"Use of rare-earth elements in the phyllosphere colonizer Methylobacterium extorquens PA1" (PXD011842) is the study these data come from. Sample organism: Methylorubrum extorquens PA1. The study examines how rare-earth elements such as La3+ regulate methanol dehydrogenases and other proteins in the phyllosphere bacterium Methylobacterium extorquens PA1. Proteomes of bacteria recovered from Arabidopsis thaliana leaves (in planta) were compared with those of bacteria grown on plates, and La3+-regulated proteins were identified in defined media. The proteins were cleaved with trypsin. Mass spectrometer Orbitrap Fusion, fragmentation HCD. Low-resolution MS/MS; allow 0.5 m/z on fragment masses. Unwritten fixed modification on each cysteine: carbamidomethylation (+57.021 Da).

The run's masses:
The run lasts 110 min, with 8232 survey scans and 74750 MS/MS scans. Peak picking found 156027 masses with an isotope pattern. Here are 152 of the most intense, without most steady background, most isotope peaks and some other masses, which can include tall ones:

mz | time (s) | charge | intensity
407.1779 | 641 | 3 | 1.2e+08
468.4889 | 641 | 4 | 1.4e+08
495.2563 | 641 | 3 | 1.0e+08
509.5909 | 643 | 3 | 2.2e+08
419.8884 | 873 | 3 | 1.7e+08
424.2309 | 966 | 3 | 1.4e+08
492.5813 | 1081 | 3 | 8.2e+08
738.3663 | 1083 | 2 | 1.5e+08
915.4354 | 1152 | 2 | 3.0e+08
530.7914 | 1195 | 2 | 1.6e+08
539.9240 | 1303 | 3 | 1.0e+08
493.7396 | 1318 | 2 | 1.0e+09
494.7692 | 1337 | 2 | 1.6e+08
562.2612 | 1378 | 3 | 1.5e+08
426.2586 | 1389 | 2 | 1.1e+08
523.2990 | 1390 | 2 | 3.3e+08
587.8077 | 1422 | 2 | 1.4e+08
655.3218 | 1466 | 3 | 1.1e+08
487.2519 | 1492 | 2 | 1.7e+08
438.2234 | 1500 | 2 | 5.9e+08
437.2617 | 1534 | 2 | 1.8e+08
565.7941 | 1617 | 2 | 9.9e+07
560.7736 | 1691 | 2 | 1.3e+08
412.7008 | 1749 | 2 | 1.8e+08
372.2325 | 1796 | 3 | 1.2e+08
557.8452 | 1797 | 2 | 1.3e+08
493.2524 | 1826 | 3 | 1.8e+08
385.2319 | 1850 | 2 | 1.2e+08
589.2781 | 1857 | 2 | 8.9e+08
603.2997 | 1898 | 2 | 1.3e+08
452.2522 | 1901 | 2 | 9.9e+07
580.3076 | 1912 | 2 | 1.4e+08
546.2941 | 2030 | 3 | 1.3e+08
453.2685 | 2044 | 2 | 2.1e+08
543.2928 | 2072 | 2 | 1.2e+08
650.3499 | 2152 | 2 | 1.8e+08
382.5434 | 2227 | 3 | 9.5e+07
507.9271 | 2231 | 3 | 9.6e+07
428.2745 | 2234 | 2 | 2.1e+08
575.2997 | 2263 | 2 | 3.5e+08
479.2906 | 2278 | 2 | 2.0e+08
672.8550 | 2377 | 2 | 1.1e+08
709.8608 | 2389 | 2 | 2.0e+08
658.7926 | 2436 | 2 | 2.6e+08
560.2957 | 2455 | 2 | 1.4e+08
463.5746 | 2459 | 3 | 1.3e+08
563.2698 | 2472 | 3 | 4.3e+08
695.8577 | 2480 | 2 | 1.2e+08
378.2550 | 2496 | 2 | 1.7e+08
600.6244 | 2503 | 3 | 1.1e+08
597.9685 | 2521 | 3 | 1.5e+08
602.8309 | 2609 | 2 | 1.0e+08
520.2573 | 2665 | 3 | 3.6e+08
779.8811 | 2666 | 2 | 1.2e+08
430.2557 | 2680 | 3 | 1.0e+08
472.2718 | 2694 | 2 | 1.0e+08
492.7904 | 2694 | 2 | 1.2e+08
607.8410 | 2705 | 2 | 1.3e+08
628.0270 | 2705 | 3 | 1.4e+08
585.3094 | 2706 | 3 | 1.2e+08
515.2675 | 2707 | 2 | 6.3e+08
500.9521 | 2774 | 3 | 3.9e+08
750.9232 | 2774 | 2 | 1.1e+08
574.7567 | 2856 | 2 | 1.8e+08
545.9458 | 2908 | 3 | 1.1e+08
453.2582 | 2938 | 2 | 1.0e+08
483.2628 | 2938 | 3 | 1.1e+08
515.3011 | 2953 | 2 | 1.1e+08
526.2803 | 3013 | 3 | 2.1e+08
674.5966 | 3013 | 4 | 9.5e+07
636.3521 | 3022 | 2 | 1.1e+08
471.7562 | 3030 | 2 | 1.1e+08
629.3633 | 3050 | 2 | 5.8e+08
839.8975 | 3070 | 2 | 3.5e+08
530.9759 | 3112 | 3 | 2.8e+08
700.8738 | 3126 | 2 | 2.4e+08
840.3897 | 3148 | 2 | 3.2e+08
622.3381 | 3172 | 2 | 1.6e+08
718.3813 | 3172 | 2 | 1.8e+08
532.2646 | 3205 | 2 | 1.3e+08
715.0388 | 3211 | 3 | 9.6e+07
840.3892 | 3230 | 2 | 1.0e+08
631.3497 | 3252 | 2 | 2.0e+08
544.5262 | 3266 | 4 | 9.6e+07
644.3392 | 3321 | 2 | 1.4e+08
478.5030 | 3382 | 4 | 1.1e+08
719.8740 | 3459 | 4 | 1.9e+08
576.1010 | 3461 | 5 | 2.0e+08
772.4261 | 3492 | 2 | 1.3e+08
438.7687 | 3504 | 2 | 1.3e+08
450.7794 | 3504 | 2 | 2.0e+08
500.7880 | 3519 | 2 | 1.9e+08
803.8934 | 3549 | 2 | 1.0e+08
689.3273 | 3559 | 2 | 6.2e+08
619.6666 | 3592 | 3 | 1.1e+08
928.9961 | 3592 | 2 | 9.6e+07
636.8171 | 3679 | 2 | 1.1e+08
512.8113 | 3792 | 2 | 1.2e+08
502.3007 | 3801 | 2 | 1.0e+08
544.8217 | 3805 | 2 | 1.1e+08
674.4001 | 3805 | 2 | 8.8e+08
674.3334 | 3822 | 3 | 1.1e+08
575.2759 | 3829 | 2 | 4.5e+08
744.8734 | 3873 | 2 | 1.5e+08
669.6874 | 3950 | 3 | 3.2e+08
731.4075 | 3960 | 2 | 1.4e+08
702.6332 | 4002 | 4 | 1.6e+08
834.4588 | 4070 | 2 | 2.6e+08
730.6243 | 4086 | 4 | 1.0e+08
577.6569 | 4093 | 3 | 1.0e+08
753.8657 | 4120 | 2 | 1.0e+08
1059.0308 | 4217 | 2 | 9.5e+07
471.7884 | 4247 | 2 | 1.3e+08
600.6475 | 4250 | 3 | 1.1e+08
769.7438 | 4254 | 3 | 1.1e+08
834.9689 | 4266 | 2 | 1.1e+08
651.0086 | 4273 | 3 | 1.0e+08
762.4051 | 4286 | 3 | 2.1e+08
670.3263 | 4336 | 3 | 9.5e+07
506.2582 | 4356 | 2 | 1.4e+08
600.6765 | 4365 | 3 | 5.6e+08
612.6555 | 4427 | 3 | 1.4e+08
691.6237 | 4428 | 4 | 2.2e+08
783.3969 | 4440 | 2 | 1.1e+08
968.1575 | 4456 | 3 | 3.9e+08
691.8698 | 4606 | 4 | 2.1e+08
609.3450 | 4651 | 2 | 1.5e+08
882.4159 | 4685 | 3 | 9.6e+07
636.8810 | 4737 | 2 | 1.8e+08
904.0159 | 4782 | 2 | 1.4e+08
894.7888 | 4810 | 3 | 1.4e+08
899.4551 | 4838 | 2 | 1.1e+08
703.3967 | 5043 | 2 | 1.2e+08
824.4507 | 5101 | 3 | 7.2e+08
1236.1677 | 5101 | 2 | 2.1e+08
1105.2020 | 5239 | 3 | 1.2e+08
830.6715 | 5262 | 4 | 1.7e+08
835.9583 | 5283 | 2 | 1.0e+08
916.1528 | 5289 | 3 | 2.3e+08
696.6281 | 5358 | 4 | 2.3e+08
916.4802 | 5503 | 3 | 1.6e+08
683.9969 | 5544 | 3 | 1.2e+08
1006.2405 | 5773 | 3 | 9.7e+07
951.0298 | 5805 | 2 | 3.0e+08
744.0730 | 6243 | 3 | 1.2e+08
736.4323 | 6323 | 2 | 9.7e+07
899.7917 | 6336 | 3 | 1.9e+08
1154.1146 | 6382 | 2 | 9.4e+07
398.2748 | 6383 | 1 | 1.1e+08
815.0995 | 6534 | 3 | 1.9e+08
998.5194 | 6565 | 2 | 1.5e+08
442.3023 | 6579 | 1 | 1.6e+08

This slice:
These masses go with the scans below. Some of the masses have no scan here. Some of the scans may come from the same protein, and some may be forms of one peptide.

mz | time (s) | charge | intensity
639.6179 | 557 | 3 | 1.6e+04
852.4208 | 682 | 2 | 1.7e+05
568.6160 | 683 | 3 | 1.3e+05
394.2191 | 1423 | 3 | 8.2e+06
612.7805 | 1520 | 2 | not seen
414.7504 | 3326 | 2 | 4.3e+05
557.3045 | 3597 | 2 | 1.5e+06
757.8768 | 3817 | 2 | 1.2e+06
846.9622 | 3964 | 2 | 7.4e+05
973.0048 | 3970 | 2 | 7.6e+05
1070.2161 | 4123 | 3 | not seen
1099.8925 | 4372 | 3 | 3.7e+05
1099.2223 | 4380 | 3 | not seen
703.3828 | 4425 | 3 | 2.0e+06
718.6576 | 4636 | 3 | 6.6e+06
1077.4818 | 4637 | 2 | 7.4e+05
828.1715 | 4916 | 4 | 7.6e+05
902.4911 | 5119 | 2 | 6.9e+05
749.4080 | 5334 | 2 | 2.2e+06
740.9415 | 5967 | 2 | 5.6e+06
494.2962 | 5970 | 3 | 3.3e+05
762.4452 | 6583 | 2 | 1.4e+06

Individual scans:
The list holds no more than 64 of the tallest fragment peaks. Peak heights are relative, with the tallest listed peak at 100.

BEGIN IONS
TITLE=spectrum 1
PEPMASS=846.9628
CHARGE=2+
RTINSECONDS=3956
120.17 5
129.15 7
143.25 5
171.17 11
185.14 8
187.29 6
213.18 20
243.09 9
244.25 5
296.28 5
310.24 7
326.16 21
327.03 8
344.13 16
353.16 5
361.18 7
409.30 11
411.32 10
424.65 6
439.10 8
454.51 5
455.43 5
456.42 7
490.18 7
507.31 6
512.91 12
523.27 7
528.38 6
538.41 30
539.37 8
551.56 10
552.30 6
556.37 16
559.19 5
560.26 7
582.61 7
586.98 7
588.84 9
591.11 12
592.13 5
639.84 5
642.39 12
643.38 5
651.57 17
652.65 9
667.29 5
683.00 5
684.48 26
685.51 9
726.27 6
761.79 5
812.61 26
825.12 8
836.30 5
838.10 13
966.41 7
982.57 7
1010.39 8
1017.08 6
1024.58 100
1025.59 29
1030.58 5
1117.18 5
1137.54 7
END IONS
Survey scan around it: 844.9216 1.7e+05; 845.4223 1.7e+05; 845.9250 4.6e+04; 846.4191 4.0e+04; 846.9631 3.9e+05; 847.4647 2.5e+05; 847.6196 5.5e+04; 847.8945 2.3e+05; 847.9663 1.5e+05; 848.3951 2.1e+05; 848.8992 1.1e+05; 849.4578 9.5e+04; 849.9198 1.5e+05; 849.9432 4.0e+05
Marked peaks: 361.18 = y3; 490.18 = y4; 684.48 = y6; 812.61 = y7; 1024.58 = y9; 512.91 = y9++; 1137.54 = y10; 213.18 = b2; 326.16 = b3; 556.37 = b5; 667.29 = y6-NH3; 538.41 = b5-H2O; 651.57 = b6-H2O; 185.14 = a2; 528.38 = a5; 838.10 = precursor-H2O++; 652.65 = b6-H2O isotope; 685.51 = y6 isotope; 1025.59 = y9 isotope
Top candidate: LVIETIPDQPPEVSR
How sure: 0.99

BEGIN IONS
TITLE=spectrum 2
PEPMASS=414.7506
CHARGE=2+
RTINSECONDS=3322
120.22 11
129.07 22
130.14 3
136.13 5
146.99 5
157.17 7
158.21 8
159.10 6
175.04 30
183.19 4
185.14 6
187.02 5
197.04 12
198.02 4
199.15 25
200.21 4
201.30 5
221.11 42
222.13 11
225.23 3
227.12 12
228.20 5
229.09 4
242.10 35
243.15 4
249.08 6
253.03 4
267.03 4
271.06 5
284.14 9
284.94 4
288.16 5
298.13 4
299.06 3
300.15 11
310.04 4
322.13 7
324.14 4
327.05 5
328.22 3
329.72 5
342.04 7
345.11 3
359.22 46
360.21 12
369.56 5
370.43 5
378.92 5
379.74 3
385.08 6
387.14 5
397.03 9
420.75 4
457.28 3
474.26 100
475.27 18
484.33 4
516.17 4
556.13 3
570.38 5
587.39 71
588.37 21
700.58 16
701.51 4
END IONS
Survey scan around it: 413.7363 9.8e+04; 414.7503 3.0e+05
Marked peaks: 175.04 = y1; 288.16 = y2; 359.22 = y3; 474.26 = y4; 587.39 = y5; 700.58 = y6; 129.07 = b2; 242.10 = b3; 457.28 = y4-NH3; 360.21 = y3 isotope; 475.27 = y4 isotope; 588.37 = y5 isotope; 701.51 = y6 isotope
Top candidate: GALLDALR
How sure: 0.98

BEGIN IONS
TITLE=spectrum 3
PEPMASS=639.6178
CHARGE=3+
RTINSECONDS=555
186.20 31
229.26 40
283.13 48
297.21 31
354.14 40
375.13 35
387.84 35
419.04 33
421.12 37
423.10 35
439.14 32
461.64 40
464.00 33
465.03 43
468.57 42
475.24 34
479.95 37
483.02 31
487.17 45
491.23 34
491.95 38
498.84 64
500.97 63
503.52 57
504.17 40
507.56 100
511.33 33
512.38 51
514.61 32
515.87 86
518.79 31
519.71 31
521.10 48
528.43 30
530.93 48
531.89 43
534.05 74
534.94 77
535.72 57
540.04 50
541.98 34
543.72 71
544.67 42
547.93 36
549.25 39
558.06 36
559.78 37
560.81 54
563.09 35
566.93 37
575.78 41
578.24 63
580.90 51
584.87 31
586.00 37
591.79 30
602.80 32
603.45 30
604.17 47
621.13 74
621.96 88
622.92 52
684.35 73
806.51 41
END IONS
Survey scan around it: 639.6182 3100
Marked peaks: 621.13 = y5; 806.51 = y7; 684.35 = b7; 584.87 = b13++
Top candidate: GQGQQGQGGGQQGQNM[+15.9949]GQR
How sure: 0.65

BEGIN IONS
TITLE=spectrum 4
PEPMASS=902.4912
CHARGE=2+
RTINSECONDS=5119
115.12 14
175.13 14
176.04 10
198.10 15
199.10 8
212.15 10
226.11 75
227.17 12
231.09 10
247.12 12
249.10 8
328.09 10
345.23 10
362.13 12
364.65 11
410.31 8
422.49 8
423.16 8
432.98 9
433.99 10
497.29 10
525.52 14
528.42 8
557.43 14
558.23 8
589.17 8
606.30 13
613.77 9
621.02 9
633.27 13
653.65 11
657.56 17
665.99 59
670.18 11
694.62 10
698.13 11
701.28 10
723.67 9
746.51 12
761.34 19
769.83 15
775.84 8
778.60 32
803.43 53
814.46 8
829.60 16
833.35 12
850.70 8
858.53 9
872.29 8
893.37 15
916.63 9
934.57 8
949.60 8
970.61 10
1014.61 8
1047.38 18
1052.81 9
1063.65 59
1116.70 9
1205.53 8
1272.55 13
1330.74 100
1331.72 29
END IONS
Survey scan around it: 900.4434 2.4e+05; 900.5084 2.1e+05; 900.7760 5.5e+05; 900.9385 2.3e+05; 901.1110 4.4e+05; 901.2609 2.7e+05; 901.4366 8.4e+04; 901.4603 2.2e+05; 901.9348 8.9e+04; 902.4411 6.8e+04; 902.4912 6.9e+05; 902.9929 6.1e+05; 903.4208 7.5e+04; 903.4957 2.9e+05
Marked peaks: 175.13 = y1; 633.27 = y6; 746.51 = y7; 803.43 = y8; 916.63 = y9; 1063.65 = y10; 589.17 = y11++; 1330.74 = y13; 665.99 = y13++; 778.60 = y15++; 249.10 = b2; 1272.55 = b12; 231.09 = b2-H2O; 328.09 = b3-H2O; 893.37 = precursor-H2O++; 1331.72 = y13 isotope
Top candidate: FTPQPGIFLGLTTAANR
How sure: 0.99

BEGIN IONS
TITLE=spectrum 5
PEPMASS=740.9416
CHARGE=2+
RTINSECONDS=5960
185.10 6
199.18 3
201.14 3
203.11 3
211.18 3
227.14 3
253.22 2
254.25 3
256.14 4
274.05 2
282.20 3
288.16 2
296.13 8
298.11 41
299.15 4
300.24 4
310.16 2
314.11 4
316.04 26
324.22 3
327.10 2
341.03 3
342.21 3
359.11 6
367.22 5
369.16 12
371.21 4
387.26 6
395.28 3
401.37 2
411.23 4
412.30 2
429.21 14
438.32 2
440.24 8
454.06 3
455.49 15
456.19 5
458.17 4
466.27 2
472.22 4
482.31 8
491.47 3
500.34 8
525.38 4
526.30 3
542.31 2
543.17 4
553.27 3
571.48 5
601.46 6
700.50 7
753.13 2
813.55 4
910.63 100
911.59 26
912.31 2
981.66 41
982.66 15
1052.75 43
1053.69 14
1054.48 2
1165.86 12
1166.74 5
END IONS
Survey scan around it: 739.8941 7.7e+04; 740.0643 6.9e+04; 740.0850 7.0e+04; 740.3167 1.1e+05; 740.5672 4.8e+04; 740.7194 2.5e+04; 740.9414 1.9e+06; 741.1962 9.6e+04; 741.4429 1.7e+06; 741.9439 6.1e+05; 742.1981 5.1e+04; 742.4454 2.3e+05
Marked peaks: 601.46 = y5; 700.50 = y6; 813.55 = y7; 910.63 = y8; 981.66 = y9; 491.47 = y9++; 1052.75 = y10; 1165.86 = y11; 203.11 = b2; 316.04 = b3; 429.21 = b4; 500.34 = b5; 571.48 = b6; 342.21 = y3-NH3; 185.10 = b2-H2O; 298.11 = b3-H2O; 411.23 = b4-H2O; 482.31 = b5-H2O; 553.27 = b6-H2O; 288.16 = a3; 401.37 = a4; 911.59 = y8 isotope; 982.66 = y9 isotope; 1053.69 = y10 isotope; 1166.74 = y11 isotope
Top candidate: DSILAAPLVIEIAR
How sure: 0.98

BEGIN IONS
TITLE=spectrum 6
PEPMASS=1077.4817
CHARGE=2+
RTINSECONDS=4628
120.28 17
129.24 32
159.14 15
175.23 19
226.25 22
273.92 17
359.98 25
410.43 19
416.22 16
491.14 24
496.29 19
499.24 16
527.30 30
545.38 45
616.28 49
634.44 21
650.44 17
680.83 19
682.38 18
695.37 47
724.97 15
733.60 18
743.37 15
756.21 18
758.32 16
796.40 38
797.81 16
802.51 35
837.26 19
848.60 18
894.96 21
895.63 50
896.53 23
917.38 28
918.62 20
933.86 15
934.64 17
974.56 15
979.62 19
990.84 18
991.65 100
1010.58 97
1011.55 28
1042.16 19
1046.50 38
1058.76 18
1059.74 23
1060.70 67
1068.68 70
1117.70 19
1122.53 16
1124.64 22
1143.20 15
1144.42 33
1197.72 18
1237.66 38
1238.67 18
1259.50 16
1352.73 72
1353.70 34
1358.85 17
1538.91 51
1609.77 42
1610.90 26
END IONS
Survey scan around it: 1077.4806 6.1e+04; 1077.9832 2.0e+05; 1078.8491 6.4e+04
Marked peaks: 175.23 = y1; 491.14 = y4; 695.37 = y6; 796.40 = y7; 895.63 = y8; 1010.58 = y9; 1237.66 = y11; 1352.73 = y12; 1538.91 = y13; 1609.77 = y14; 991.65 = y17++; 416.22 = b4; 545.38 = b5; 616.28 = b6; 802.51 = b7; 917.38 = b8; 1144.42 = b10; 1259.50 = b11; 1358.85 = b12; 527.30 = b5-H2O; 1068.68 = precursor-H2O++; 120.28 = imm(F); 159.14 = imm(W); 896.53 = y8 isotope; 1011.55 = y9 isotope; 1238.67 = y11 isotope; 1353.70 = y12 isotope; 1610.90 = y14 isotope
Top candidate: GDDKEAWDNIDVTGFMGQR
How sure: 0.99

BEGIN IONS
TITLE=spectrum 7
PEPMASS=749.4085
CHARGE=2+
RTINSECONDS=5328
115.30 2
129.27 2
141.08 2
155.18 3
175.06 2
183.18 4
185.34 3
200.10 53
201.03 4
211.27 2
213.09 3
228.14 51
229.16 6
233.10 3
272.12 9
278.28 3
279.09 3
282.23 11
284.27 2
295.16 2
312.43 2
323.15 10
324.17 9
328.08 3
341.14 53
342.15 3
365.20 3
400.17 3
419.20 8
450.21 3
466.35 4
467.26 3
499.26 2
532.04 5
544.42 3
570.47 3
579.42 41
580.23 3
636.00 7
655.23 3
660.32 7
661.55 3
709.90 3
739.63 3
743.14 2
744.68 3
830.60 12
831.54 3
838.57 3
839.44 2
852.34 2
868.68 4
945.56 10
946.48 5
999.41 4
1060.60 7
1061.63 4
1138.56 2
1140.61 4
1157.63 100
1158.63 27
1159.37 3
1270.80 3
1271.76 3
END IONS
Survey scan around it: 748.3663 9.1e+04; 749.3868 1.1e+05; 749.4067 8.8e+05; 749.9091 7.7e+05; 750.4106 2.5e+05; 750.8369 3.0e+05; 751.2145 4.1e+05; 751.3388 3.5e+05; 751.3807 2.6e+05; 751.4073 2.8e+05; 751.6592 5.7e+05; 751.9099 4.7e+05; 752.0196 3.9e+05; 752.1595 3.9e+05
Marked peaks: 175.06 = y1; 272.12 = y2; 419.20 = y3; 660.32 = y5; 830.60 = y7; 945.56 = y8; 1060.60 = y9; 1157.63 = y10; 579.42 = y10++; 1270.80 = y11; 636.00 = y11++; 228.14 = b2; 341.14 = b3; 838.57 = b8; 1140.61 = y10-NH3; 211.27 = b2-NH3; 323.15 = b3-H2O; 200.10 = a2; 831.54 = y7 isotope; 946.48 = y8 isotope; 1158.63 = y10 isotope; 1271.76 = y11 isotope
Top candidate: NLLPDDGLQLFPR
How sure: 0.99

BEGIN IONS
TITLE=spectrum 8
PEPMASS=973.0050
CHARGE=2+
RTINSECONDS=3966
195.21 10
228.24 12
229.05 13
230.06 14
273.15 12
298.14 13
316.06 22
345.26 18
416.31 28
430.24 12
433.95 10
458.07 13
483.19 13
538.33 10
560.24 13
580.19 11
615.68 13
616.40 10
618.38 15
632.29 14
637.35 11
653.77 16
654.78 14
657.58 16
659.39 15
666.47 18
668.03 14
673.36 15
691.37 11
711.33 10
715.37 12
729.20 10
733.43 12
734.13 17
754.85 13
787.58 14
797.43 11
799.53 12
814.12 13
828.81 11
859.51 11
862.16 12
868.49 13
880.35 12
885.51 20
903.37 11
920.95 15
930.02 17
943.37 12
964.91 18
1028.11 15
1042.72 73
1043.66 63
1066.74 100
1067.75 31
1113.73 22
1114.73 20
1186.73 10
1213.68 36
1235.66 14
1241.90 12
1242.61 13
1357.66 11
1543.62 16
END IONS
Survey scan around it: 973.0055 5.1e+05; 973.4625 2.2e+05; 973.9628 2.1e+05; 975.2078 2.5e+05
Marked peaks: 560.24 = y6; 659.39 = y7; 787.58 = y8; 1042.72 = y11; 1113.73 = y12; 1241.90 = y14; 859.51 = y18++; 228.24 = b3; 903.37 = b10; 885.51 = b10-H2O; 733.43 = a8; 1114.73 = y12 isotope
Top candidate: GLGFVDDGAAPGTQVATVAAK
How sure: 0.90

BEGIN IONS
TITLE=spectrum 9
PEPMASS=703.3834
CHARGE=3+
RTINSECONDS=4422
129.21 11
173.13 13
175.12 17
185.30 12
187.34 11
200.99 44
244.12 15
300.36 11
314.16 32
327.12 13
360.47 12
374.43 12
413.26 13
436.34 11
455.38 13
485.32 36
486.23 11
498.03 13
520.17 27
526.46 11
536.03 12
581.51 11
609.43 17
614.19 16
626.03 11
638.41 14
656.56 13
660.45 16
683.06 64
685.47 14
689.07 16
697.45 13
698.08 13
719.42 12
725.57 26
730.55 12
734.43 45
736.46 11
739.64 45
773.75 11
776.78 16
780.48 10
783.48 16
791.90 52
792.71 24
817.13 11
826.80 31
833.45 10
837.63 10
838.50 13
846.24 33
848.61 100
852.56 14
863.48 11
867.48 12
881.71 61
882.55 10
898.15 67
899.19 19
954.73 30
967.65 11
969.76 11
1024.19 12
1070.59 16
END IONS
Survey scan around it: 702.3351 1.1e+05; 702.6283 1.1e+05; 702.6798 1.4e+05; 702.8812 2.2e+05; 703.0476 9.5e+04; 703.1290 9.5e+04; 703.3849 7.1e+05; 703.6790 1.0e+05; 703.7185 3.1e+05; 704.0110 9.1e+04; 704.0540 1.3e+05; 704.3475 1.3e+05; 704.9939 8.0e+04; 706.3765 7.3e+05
Marked peaks: 175.12 = y1; 1070.59 = y10; 536.03 = y10++; 614.19 = y11++; 734.43 = y14++; 791.90 = y15++; 848.61 = y16++; 898.15 = y17++; 954.73 = y18++; 200.99 = b2; 314.16 = b3; 413.26 = b4; 526.46 = b5; 520.17 = b10++; 626.03 = b12++; 967.65 = b19++; 173.13 = a2; 697.45 = precursor-H2O+++
Top candidate: AEIVIDAVARPDAIDAELAR
How sure: 0.90

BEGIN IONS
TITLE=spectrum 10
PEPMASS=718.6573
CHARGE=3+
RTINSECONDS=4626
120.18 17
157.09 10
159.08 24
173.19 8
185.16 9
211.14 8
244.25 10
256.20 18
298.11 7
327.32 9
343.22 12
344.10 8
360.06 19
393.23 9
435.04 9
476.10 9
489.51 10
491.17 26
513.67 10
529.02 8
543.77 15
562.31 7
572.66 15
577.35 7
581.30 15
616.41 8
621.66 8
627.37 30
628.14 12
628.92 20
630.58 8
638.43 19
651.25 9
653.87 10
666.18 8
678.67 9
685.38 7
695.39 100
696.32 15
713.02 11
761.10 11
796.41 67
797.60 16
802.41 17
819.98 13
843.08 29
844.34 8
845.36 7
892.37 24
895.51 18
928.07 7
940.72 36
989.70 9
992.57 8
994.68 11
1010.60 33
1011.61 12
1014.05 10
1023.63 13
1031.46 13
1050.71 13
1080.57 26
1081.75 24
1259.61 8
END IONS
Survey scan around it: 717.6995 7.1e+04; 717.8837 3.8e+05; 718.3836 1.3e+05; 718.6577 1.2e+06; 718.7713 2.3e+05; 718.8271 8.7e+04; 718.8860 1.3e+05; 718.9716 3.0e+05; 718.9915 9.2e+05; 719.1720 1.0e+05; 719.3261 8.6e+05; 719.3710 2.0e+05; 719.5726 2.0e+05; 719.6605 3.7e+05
Same neutral mass as scan 6, at another charge and at about the same time. Shared peaks include scan 6's b6, b7, b11, y4, y6, y7, y8 and y9.
Marked peaks: 491.17 = y4; 638.43 = y5; 695.39 = y6; 796.41 = y7; 895.51 = y8; 1010.60 = y9; 562.31 = y10++; 173.19 = b2; 616.41 = b6; 802.41 = b7; 1031.46 = b9; 572.66 = b10++; 1259.61 = b11; 630.58 = b11++; 157.09 = y1-H2O; 343.22 = y3-NH3; 992.57 = y9-H2O; 761.10 = y13-H2O++; 713.02 = precursor-H2O+++; 120.18 = imm(F); 159.08 = imm(W); 696.32 = y6 isotope; 797.60 = y7 isotope; 1011.61 = y9 isotope
Top candidate: GDDKEAWDNIDVTGFMGQR
How sure: 0.99

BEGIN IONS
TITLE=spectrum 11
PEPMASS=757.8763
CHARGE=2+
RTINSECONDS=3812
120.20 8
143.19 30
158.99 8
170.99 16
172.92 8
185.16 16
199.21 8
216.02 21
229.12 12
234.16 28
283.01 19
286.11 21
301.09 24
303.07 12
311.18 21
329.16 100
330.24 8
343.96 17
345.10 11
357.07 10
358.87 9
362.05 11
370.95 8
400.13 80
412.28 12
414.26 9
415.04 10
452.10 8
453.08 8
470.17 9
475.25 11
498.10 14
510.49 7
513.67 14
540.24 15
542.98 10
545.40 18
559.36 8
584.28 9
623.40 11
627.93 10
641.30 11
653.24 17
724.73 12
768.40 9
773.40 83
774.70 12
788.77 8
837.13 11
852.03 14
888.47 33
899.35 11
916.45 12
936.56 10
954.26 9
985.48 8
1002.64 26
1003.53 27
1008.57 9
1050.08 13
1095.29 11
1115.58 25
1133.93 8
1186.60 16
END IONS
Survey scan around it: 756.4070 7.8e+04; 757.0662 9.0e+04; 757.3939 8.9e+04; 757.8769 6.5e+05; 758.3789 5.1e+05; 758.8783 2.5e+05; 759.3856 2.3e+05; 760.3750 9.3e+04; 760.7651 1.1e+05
Marked peaks: 234.16 = y2; 475.25 = y4; 773.40 = y7; 888.47 = y8; 1002.64 = y9; 1115.58 = y10; 1186.60 = y11; 158.99 = b1; 216.02 = b2; 329.16 = b3; 400.13 = b4; 985.48 = y9-NH3; 311.18 = b3-H2O; 301.09 = a3
Top candidate: [+43.0058]-DGLALNDPNSLQSK
How sure: 0.90

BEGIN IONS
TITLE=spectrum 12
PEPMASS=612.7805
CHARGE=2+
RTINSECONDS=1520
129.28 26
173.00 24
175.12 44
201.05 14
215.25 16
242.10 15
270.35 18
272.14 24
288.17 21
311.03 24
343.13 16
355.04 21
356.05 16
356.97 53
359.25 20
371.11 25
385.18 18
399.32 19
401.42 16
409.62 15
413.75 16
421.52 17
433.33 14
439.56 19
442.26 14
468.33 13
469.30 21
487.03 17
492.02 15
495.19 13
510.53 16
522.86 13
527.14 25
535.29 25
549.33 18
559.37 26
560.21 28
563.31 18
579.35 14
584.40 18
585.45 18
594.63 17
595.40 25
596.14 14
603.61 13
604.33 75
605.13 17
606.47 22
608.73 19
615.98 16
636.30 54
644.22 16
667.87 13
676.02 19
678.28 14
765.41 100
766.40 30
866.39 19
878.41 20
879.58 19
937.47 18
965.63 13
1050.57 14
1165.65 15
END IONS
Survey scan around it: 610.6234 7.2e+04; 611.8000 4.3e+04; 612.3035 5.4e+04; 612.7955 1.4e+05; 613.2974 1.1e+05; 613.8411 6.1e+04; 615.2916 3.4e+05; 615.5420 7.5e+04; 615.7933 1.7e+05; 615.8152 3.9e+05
Marked peaks: 175.12 = y1; 535.29 = y4; 636.30 = y5; 765.41 = y6; 878.41 = y7; 584.40 = y10++; 173.00 = b2; 1050.57 = b10; 242.10 = b3-H2O; 442.26 = b5-H2O; 766.40 = y6 isotope
Top candidate: GDSSLETCTVR
How sure: 0.99

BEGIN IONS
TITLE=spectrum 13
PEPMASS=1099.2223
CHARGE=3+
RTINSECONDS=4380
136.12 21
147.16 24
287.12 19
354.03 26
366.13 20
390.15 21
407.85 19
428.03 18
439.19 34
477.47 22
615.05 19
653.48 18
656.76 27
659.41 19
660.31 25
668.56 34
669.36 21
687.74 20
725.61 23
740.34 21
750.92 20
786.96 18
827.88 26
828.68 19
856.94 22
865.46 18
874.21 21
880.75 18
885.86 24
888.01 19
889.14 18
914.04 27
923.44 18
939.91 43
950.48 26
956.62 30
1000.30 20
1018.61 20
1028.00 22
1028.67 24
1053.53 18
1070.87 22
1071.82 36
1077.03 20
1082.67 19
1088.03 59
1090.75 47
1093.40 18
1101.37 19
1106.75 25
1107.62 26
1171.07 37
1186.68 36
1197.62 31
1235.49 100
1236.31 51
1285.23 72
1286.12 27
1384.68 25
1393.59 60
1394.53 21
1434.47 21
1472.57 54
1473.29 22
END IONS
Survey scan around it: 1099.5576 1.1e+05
Marked peaks: 668.56 = y6; 880.75 = y8; 656.76 = y13++; 1028.00 = y20++; 1106.75 = y22++; 1171.07 = y23++; 1235.49 = y24++; 956.62 = b10; 856.94 = y16++ or y25+++; 1093.40 = precursor-H2O+++
Top candidate: GPAQSASEVEQASGVSVFRPDGSTAPDAPVIIR
How sure: 0.65

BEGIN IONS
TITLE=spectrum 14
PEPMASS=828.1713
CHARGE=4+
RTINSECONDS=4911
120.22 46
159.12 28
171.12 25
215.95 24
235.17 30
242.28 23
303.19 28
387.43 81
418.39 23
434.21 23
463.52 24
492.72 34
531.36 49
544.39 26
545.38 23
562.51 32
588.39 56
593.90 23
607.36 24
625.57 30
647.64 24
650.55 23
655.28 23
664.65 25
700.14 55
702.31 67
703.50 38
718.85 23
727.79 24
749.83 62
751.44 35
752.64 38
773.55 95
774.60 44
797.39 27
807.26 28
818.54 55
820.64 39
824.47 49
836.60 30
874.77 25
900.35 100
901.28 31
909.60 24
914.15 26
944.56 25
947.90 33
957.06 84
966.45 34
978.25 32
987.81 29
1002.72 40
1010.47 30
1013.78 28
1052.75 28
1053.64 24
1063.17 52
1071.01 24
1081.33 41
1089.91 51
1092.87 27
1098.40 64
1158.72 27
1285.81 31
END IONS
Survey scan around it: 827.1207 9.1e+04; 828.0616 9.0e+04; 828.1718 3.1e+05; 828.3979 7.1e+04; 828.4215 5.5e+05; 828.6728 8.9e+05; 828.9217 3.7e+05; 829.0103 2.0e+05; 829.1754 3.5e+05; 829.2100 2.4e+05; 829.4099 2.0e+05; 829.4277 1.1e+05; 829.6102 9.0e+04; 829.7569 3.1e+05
Marked peaks: 562.51 = y5; 773.55 = y7; 387.43 = y7++; 1002.72 = y9; 593.90 = y11++; 900.35 = y17++; 242.28 = b2; 836.60 = b7; 700.14 = b12++; 1098.40 = b20++; 544.39 = y5-H2O; 650.55 = y12++ or b6; 120.22 = imm(F); 159.12 = imm(W); 774.60 = y7 isotope
Top candidate: QLHVDGWFSTNILGNRDGLALNDPNSLQSK
How sure: 0.90

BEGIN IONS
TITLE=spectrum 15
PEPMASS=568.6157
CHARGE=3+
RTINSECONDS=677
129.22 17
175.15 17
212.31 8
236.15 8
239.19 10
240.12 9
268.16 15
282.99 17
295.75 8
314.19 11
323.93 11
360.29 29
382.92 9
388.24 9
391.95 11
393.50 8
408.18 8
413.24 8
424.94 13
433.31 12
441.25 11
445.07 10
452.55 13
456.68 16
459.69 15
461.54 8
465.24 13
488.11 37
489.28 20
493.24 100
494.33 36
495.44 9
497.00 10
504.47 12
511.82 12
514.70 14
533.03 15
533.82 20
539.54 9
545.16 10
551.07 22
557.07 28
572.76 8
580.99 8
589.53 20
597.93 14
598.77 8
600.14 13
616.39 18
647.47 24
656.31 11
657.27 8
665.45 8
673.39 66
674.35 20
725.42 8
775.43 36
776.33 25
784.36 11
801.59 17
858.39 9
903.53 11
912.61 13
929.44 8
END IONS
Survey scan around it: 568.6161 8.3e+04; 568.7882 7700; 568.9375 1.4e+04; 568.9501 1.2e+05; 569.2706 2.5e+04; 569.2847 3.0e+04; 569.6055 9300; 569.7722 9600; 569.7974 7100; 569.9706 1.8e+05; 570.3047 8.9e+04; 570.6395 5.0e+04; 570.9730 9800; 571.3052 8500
Marked peaks: 175.15 = y1; 360.29 = y3; 488.11 = y4; 616.39 = y5; 673.39 = y6; 929.44 = y8; 465.24 = y8++; 268.16 = b2; 493.24 = b4; 295.75 = b5++; 647.47 = b6; 775.43 = b7; 388.24 = b7++; 903.53 = b8; 452.55 = b8++; 545.16 = b10++; 656.31 = y6-NH3; 494.33 = b4 isotope; 674.35 = y6 isotope
Top candidate: [-17.0265]-QRPQPGQQQGQQGQR
How sure: 0.99

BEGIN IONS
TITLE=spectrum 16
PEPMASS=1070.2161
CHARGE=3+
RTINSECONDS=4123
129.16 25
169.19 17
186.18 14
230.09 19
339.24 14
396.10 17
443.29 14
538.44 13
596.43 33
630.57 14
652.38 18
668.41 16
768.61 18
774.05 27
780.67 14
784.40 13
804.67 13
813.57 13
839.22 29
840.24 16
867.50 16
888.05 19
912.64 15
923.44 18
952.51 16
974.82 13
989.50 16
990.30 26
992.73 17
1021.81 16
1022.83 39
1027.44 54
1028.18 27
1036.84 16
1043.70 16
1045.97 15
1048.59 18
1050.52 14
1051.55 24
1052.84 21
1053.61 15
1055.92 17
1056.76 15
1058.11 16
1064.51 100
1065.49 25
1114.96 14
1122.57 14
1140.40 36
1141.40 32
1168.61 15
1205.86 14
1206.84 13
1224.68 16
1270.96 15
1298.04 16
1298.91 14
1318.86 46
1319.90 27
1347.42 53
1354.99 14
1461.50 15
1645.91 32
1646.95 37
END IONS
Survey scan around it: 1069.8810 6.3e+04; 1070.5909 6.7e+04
Marked peaks: no ion series assigned
Top candidate: unassigned

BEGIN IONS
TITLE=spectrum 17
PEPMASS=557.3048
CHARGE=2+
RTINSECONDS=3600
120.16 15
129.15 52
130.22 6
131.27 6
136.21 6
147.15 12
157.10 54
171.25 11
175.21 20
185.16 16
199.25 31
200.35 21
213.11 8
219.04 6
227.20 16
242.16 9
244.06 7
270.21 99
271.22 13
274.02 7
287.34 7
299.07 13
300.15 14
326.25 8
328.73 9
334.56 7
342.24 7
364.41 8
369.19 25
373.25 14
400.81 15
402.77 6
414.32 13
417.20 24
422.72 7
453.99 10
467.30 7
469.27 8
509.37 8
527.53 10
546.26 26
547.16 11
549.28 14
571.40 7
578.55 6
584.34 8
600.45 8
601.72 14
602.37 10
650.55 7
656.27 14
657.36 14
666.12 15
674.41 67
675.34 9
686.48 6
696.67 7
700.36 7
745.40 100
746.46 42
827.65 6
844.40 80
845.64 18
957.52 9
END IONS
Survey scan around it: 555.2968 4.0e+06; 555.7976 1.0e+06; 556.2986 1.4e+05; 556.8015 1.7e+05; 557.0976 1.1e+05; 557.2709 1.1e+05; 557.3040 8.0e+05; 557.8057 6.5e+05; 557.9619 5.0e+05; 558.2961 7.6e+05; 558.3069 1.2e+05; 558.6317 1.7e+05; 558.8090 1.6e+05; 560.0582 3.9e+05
Marked peaks: no ion series assigned
Top candidate: unknown

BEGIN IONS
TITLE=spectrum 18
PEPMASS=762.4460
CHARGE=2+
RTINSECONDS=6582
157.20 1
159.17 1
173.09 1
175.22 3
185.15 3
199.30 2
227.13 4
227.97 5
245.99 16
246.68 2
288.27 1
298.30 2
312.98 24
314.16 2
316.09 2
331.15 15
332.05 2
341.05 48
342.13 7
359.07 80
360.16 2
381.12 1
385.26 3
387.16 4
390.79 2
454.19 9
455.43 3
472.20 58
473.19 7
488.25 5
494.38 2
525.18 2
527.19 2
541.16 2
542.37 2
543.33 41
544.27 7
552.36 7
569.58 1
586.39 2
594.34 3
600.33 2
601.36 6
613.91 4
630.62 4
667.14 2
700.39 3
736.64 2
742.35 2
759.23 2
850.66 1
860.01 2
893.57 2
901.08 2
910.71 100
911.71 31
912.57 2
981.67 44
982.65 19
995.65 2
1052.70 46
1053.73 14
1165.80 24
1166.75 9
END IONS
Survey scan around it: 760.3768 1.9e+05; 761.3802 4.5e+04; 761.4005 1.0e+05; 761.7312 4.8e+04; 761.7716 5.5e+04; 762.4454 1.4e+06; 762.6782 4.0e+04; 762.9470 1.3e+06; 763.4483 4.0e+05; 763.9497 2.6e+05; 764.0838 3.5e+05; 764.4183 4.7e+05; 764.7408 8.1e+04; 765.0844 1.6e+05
Compared with scan 5, the neutral mass is about 43.01 Da heavier. Shared peaks include that scan's y5, y6, y8, y9, y10 and y11. Shifted by that mass: that scan's b2 to 245.99, b4 to 472.20, b5 to 543.33.
Marked peaks: 175.22 = y1; 488.25 = y4; 601.36 = y5; 700.39 = y6; 910.71 = y8; 981.67 = y9; 1052.70 = y10; 1165.80 = y11; 245.99 = b2; 472.20 = b4; 543.33 = b5; 227.97 = b2-H2O; 454.19 = b4-H2O; 331.15 = a3; 341.05 = b3-H2O or y3-H2O; 359.07 = b3 or y3; 473.19 = b4 isotope; 544.27 = b5 isotope; 911.71 = y8 isotope; 982.65 = y9 isotope; 1053.73 = y10 isotope; 1166.75 = y11 isotope
Top candidate: [+43.0058]-DSILAAPLVIEIAR
How sure: 0.75

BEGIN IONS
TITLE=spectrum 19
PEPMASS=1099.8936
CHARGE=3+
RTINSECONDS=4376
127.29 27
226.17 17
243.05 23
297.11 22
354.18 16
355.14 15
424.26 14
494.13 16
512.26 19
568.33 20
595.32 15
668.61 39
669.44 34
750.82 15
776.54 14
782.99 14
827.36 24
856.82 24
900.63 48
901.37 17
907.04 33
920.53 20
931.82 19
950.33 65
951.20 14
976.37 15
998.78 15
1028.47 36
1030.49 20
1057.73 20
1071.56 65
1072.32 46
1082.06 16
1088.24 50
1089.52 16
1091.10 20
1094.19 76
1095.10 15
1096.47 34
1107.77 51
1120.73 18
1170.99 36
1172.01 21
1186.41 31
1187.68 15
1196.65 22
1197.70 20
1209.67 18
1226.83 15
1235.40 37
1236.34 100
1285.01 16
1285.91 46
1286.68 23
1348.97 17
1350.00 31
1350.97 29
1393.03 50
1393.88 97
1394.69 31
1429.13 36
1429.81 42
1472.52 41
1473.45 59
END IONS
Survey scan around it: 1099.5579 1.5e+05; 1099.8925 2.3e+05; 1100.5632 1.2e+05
Marked peaks: 668.61 = y6; 1196.65 = y12; 782.99 = y15++; 1071.56 = y21++; 1170.99 = y23++; 1235.40 = y24++; 1285.01 = y25++; 1393.03 = y27++; 226.17 = b3; 354.18 = b4; 512.26 = b6; 827.36 = b9; 1350.00 = b28++; 424.26 = b5-NH3; 494.13 = b6-H2O; 856.82 = y16++ or y25+++; 1197.70 = y12 isotope
Top candidate: GPAQSASEVEQASGVSVFRPDGSTAPDAPVIIR selected as M+2
How sure: 0.85

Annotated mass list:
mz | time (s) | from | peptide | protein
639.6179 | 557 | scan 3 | GQGQQGQGGGQQGQNM[+15.9949]GQR (uncertain) | TIGR02302 family protein (A0A2N9AUZ5), if the peptide is right
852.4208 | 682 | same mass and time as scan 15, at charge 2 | [-17.0265]-QRPQPGQQQGQQGQR | TIGR02302 family protein (A0A2N9AUZ5)
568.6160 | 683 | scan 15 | [-17.0265]-QRPQPGQQQGQQGQR | TIGR02302 family protein (A0A2N9AUZ5)
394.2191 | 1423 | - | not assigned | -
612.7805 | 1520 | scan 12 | GDSSLETCTVR | Serine protease (A0A1S1P1S9)
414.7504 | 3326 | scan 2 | GALLDALR | Serine protease (A0A1S1P1S9)
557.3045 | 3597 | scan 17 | not assigned | -
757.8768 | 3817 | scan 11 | [+43.0058]-DGLALNDPNSLQSK | Inositol-3-phosphate synthase (A0A1S1P4I2)
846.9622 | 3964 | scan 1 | LVIETIPDQPPEVSR | TIGR02302 family protein (A0A2N9AUZ5)
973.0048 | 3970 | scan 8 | GLGFVDDGAAPGTQVATVAAK | Divergent polysaccharide deacetylase family protein (A0AAX3WPR1)
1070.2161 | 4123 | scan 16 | not assigned | -
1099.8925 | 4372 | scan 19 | GPAQSASEVEQASGVSVFRPDGSTAPDAPVIIR selected as M+2 | Divergent polysaccharide deacetylase family protein (A0AAX3WPR1)
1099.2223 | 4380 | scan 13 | GPAQSASEVEQASGVSVFRPDGSTAPDAPVIIR (uncertain) | Divergent polysaccharide deacetylase family protein (A0AAX3WPR1), if the peptide is right
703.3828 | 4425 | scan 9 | AEIVIDAVARPDAIDAELAR | Divergent polysaccharide deacetylase family protein (A0AAX3WPR1)
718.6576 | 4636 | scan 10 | GDDKEAWDNIDVTGFMGQR | Inositol-3-phosphate synthase (A0A1S1P4I2)
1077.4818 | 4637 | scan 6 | GDDKEAWDNIDVTGFMGQR | Inositol-3-phosphate synthase (A0A1S1P4I2)
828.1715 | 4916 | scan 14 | QLHVDGWFSTNILGNRDGLALNDPNSLQSK | Inositol-3-phosphate synthase (A0A1S1P4I2)
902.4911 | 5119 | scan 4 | FTPQPGIFLGLTTAANR | a variant or close relative of TIGR02302 family protein (A0A2N9AUZ5)
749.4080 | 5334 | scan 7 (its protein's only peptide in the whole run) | NLLPDDGLQLFPR | Uncharacterized protein (A0A1S1P136) (rests on one peptide)
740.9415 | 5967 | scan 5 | DSILAAPLVIEIAR | Inositol-3-phosphate synthase (A0A1S1P4I2)
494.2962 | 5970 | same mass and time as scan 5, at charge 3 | DSILAAPLVIEIAR | Inositol-3-phosphate synthase (A0A1S1P4I2)
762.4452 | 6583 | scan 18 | [+43.0058]-DSILAAPLVIEIAR (uncertain) | Inositol-3-phosphate synthase (A0A1S1P4I2), if the peptide is right

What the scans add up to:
- Scans 1, 4 and 15: 3 peptides of TIGR02302 family protein (TK0001_4468, A0A2N9AUZ5, Methylorubrum extorquens) or of its close relatives. Scan 3 may belong here too.
- Scans 2 and 12: 2 peptides of Serine protease (BK022_08940, A0A1S1P1S9, Methylorubrum extorquens). These scans cover residues 203-213 and 278-285 of its 297 residues.
- Scans 5, 6, 10, 11 and 14: 4 peptides of Inositol-3-phosphate synthase (BK022_13930, A0A1S1P4I2, Methylorubrum extorquens). These scans cover residues 245-274, 304-322 and 333-346 of its 397 residues. Scan 18 may belong here too.
- Scans 8, 9 and 19: 3 peptides of Divergent polysaccharide deacetylase family protein (KEC54_12890, A0AAX3WPR1, Methylorubrum extorquens). These scans cover residues 95-127, 302-322 and 330-349 of its 409 residues. Scan 13 may belong here too.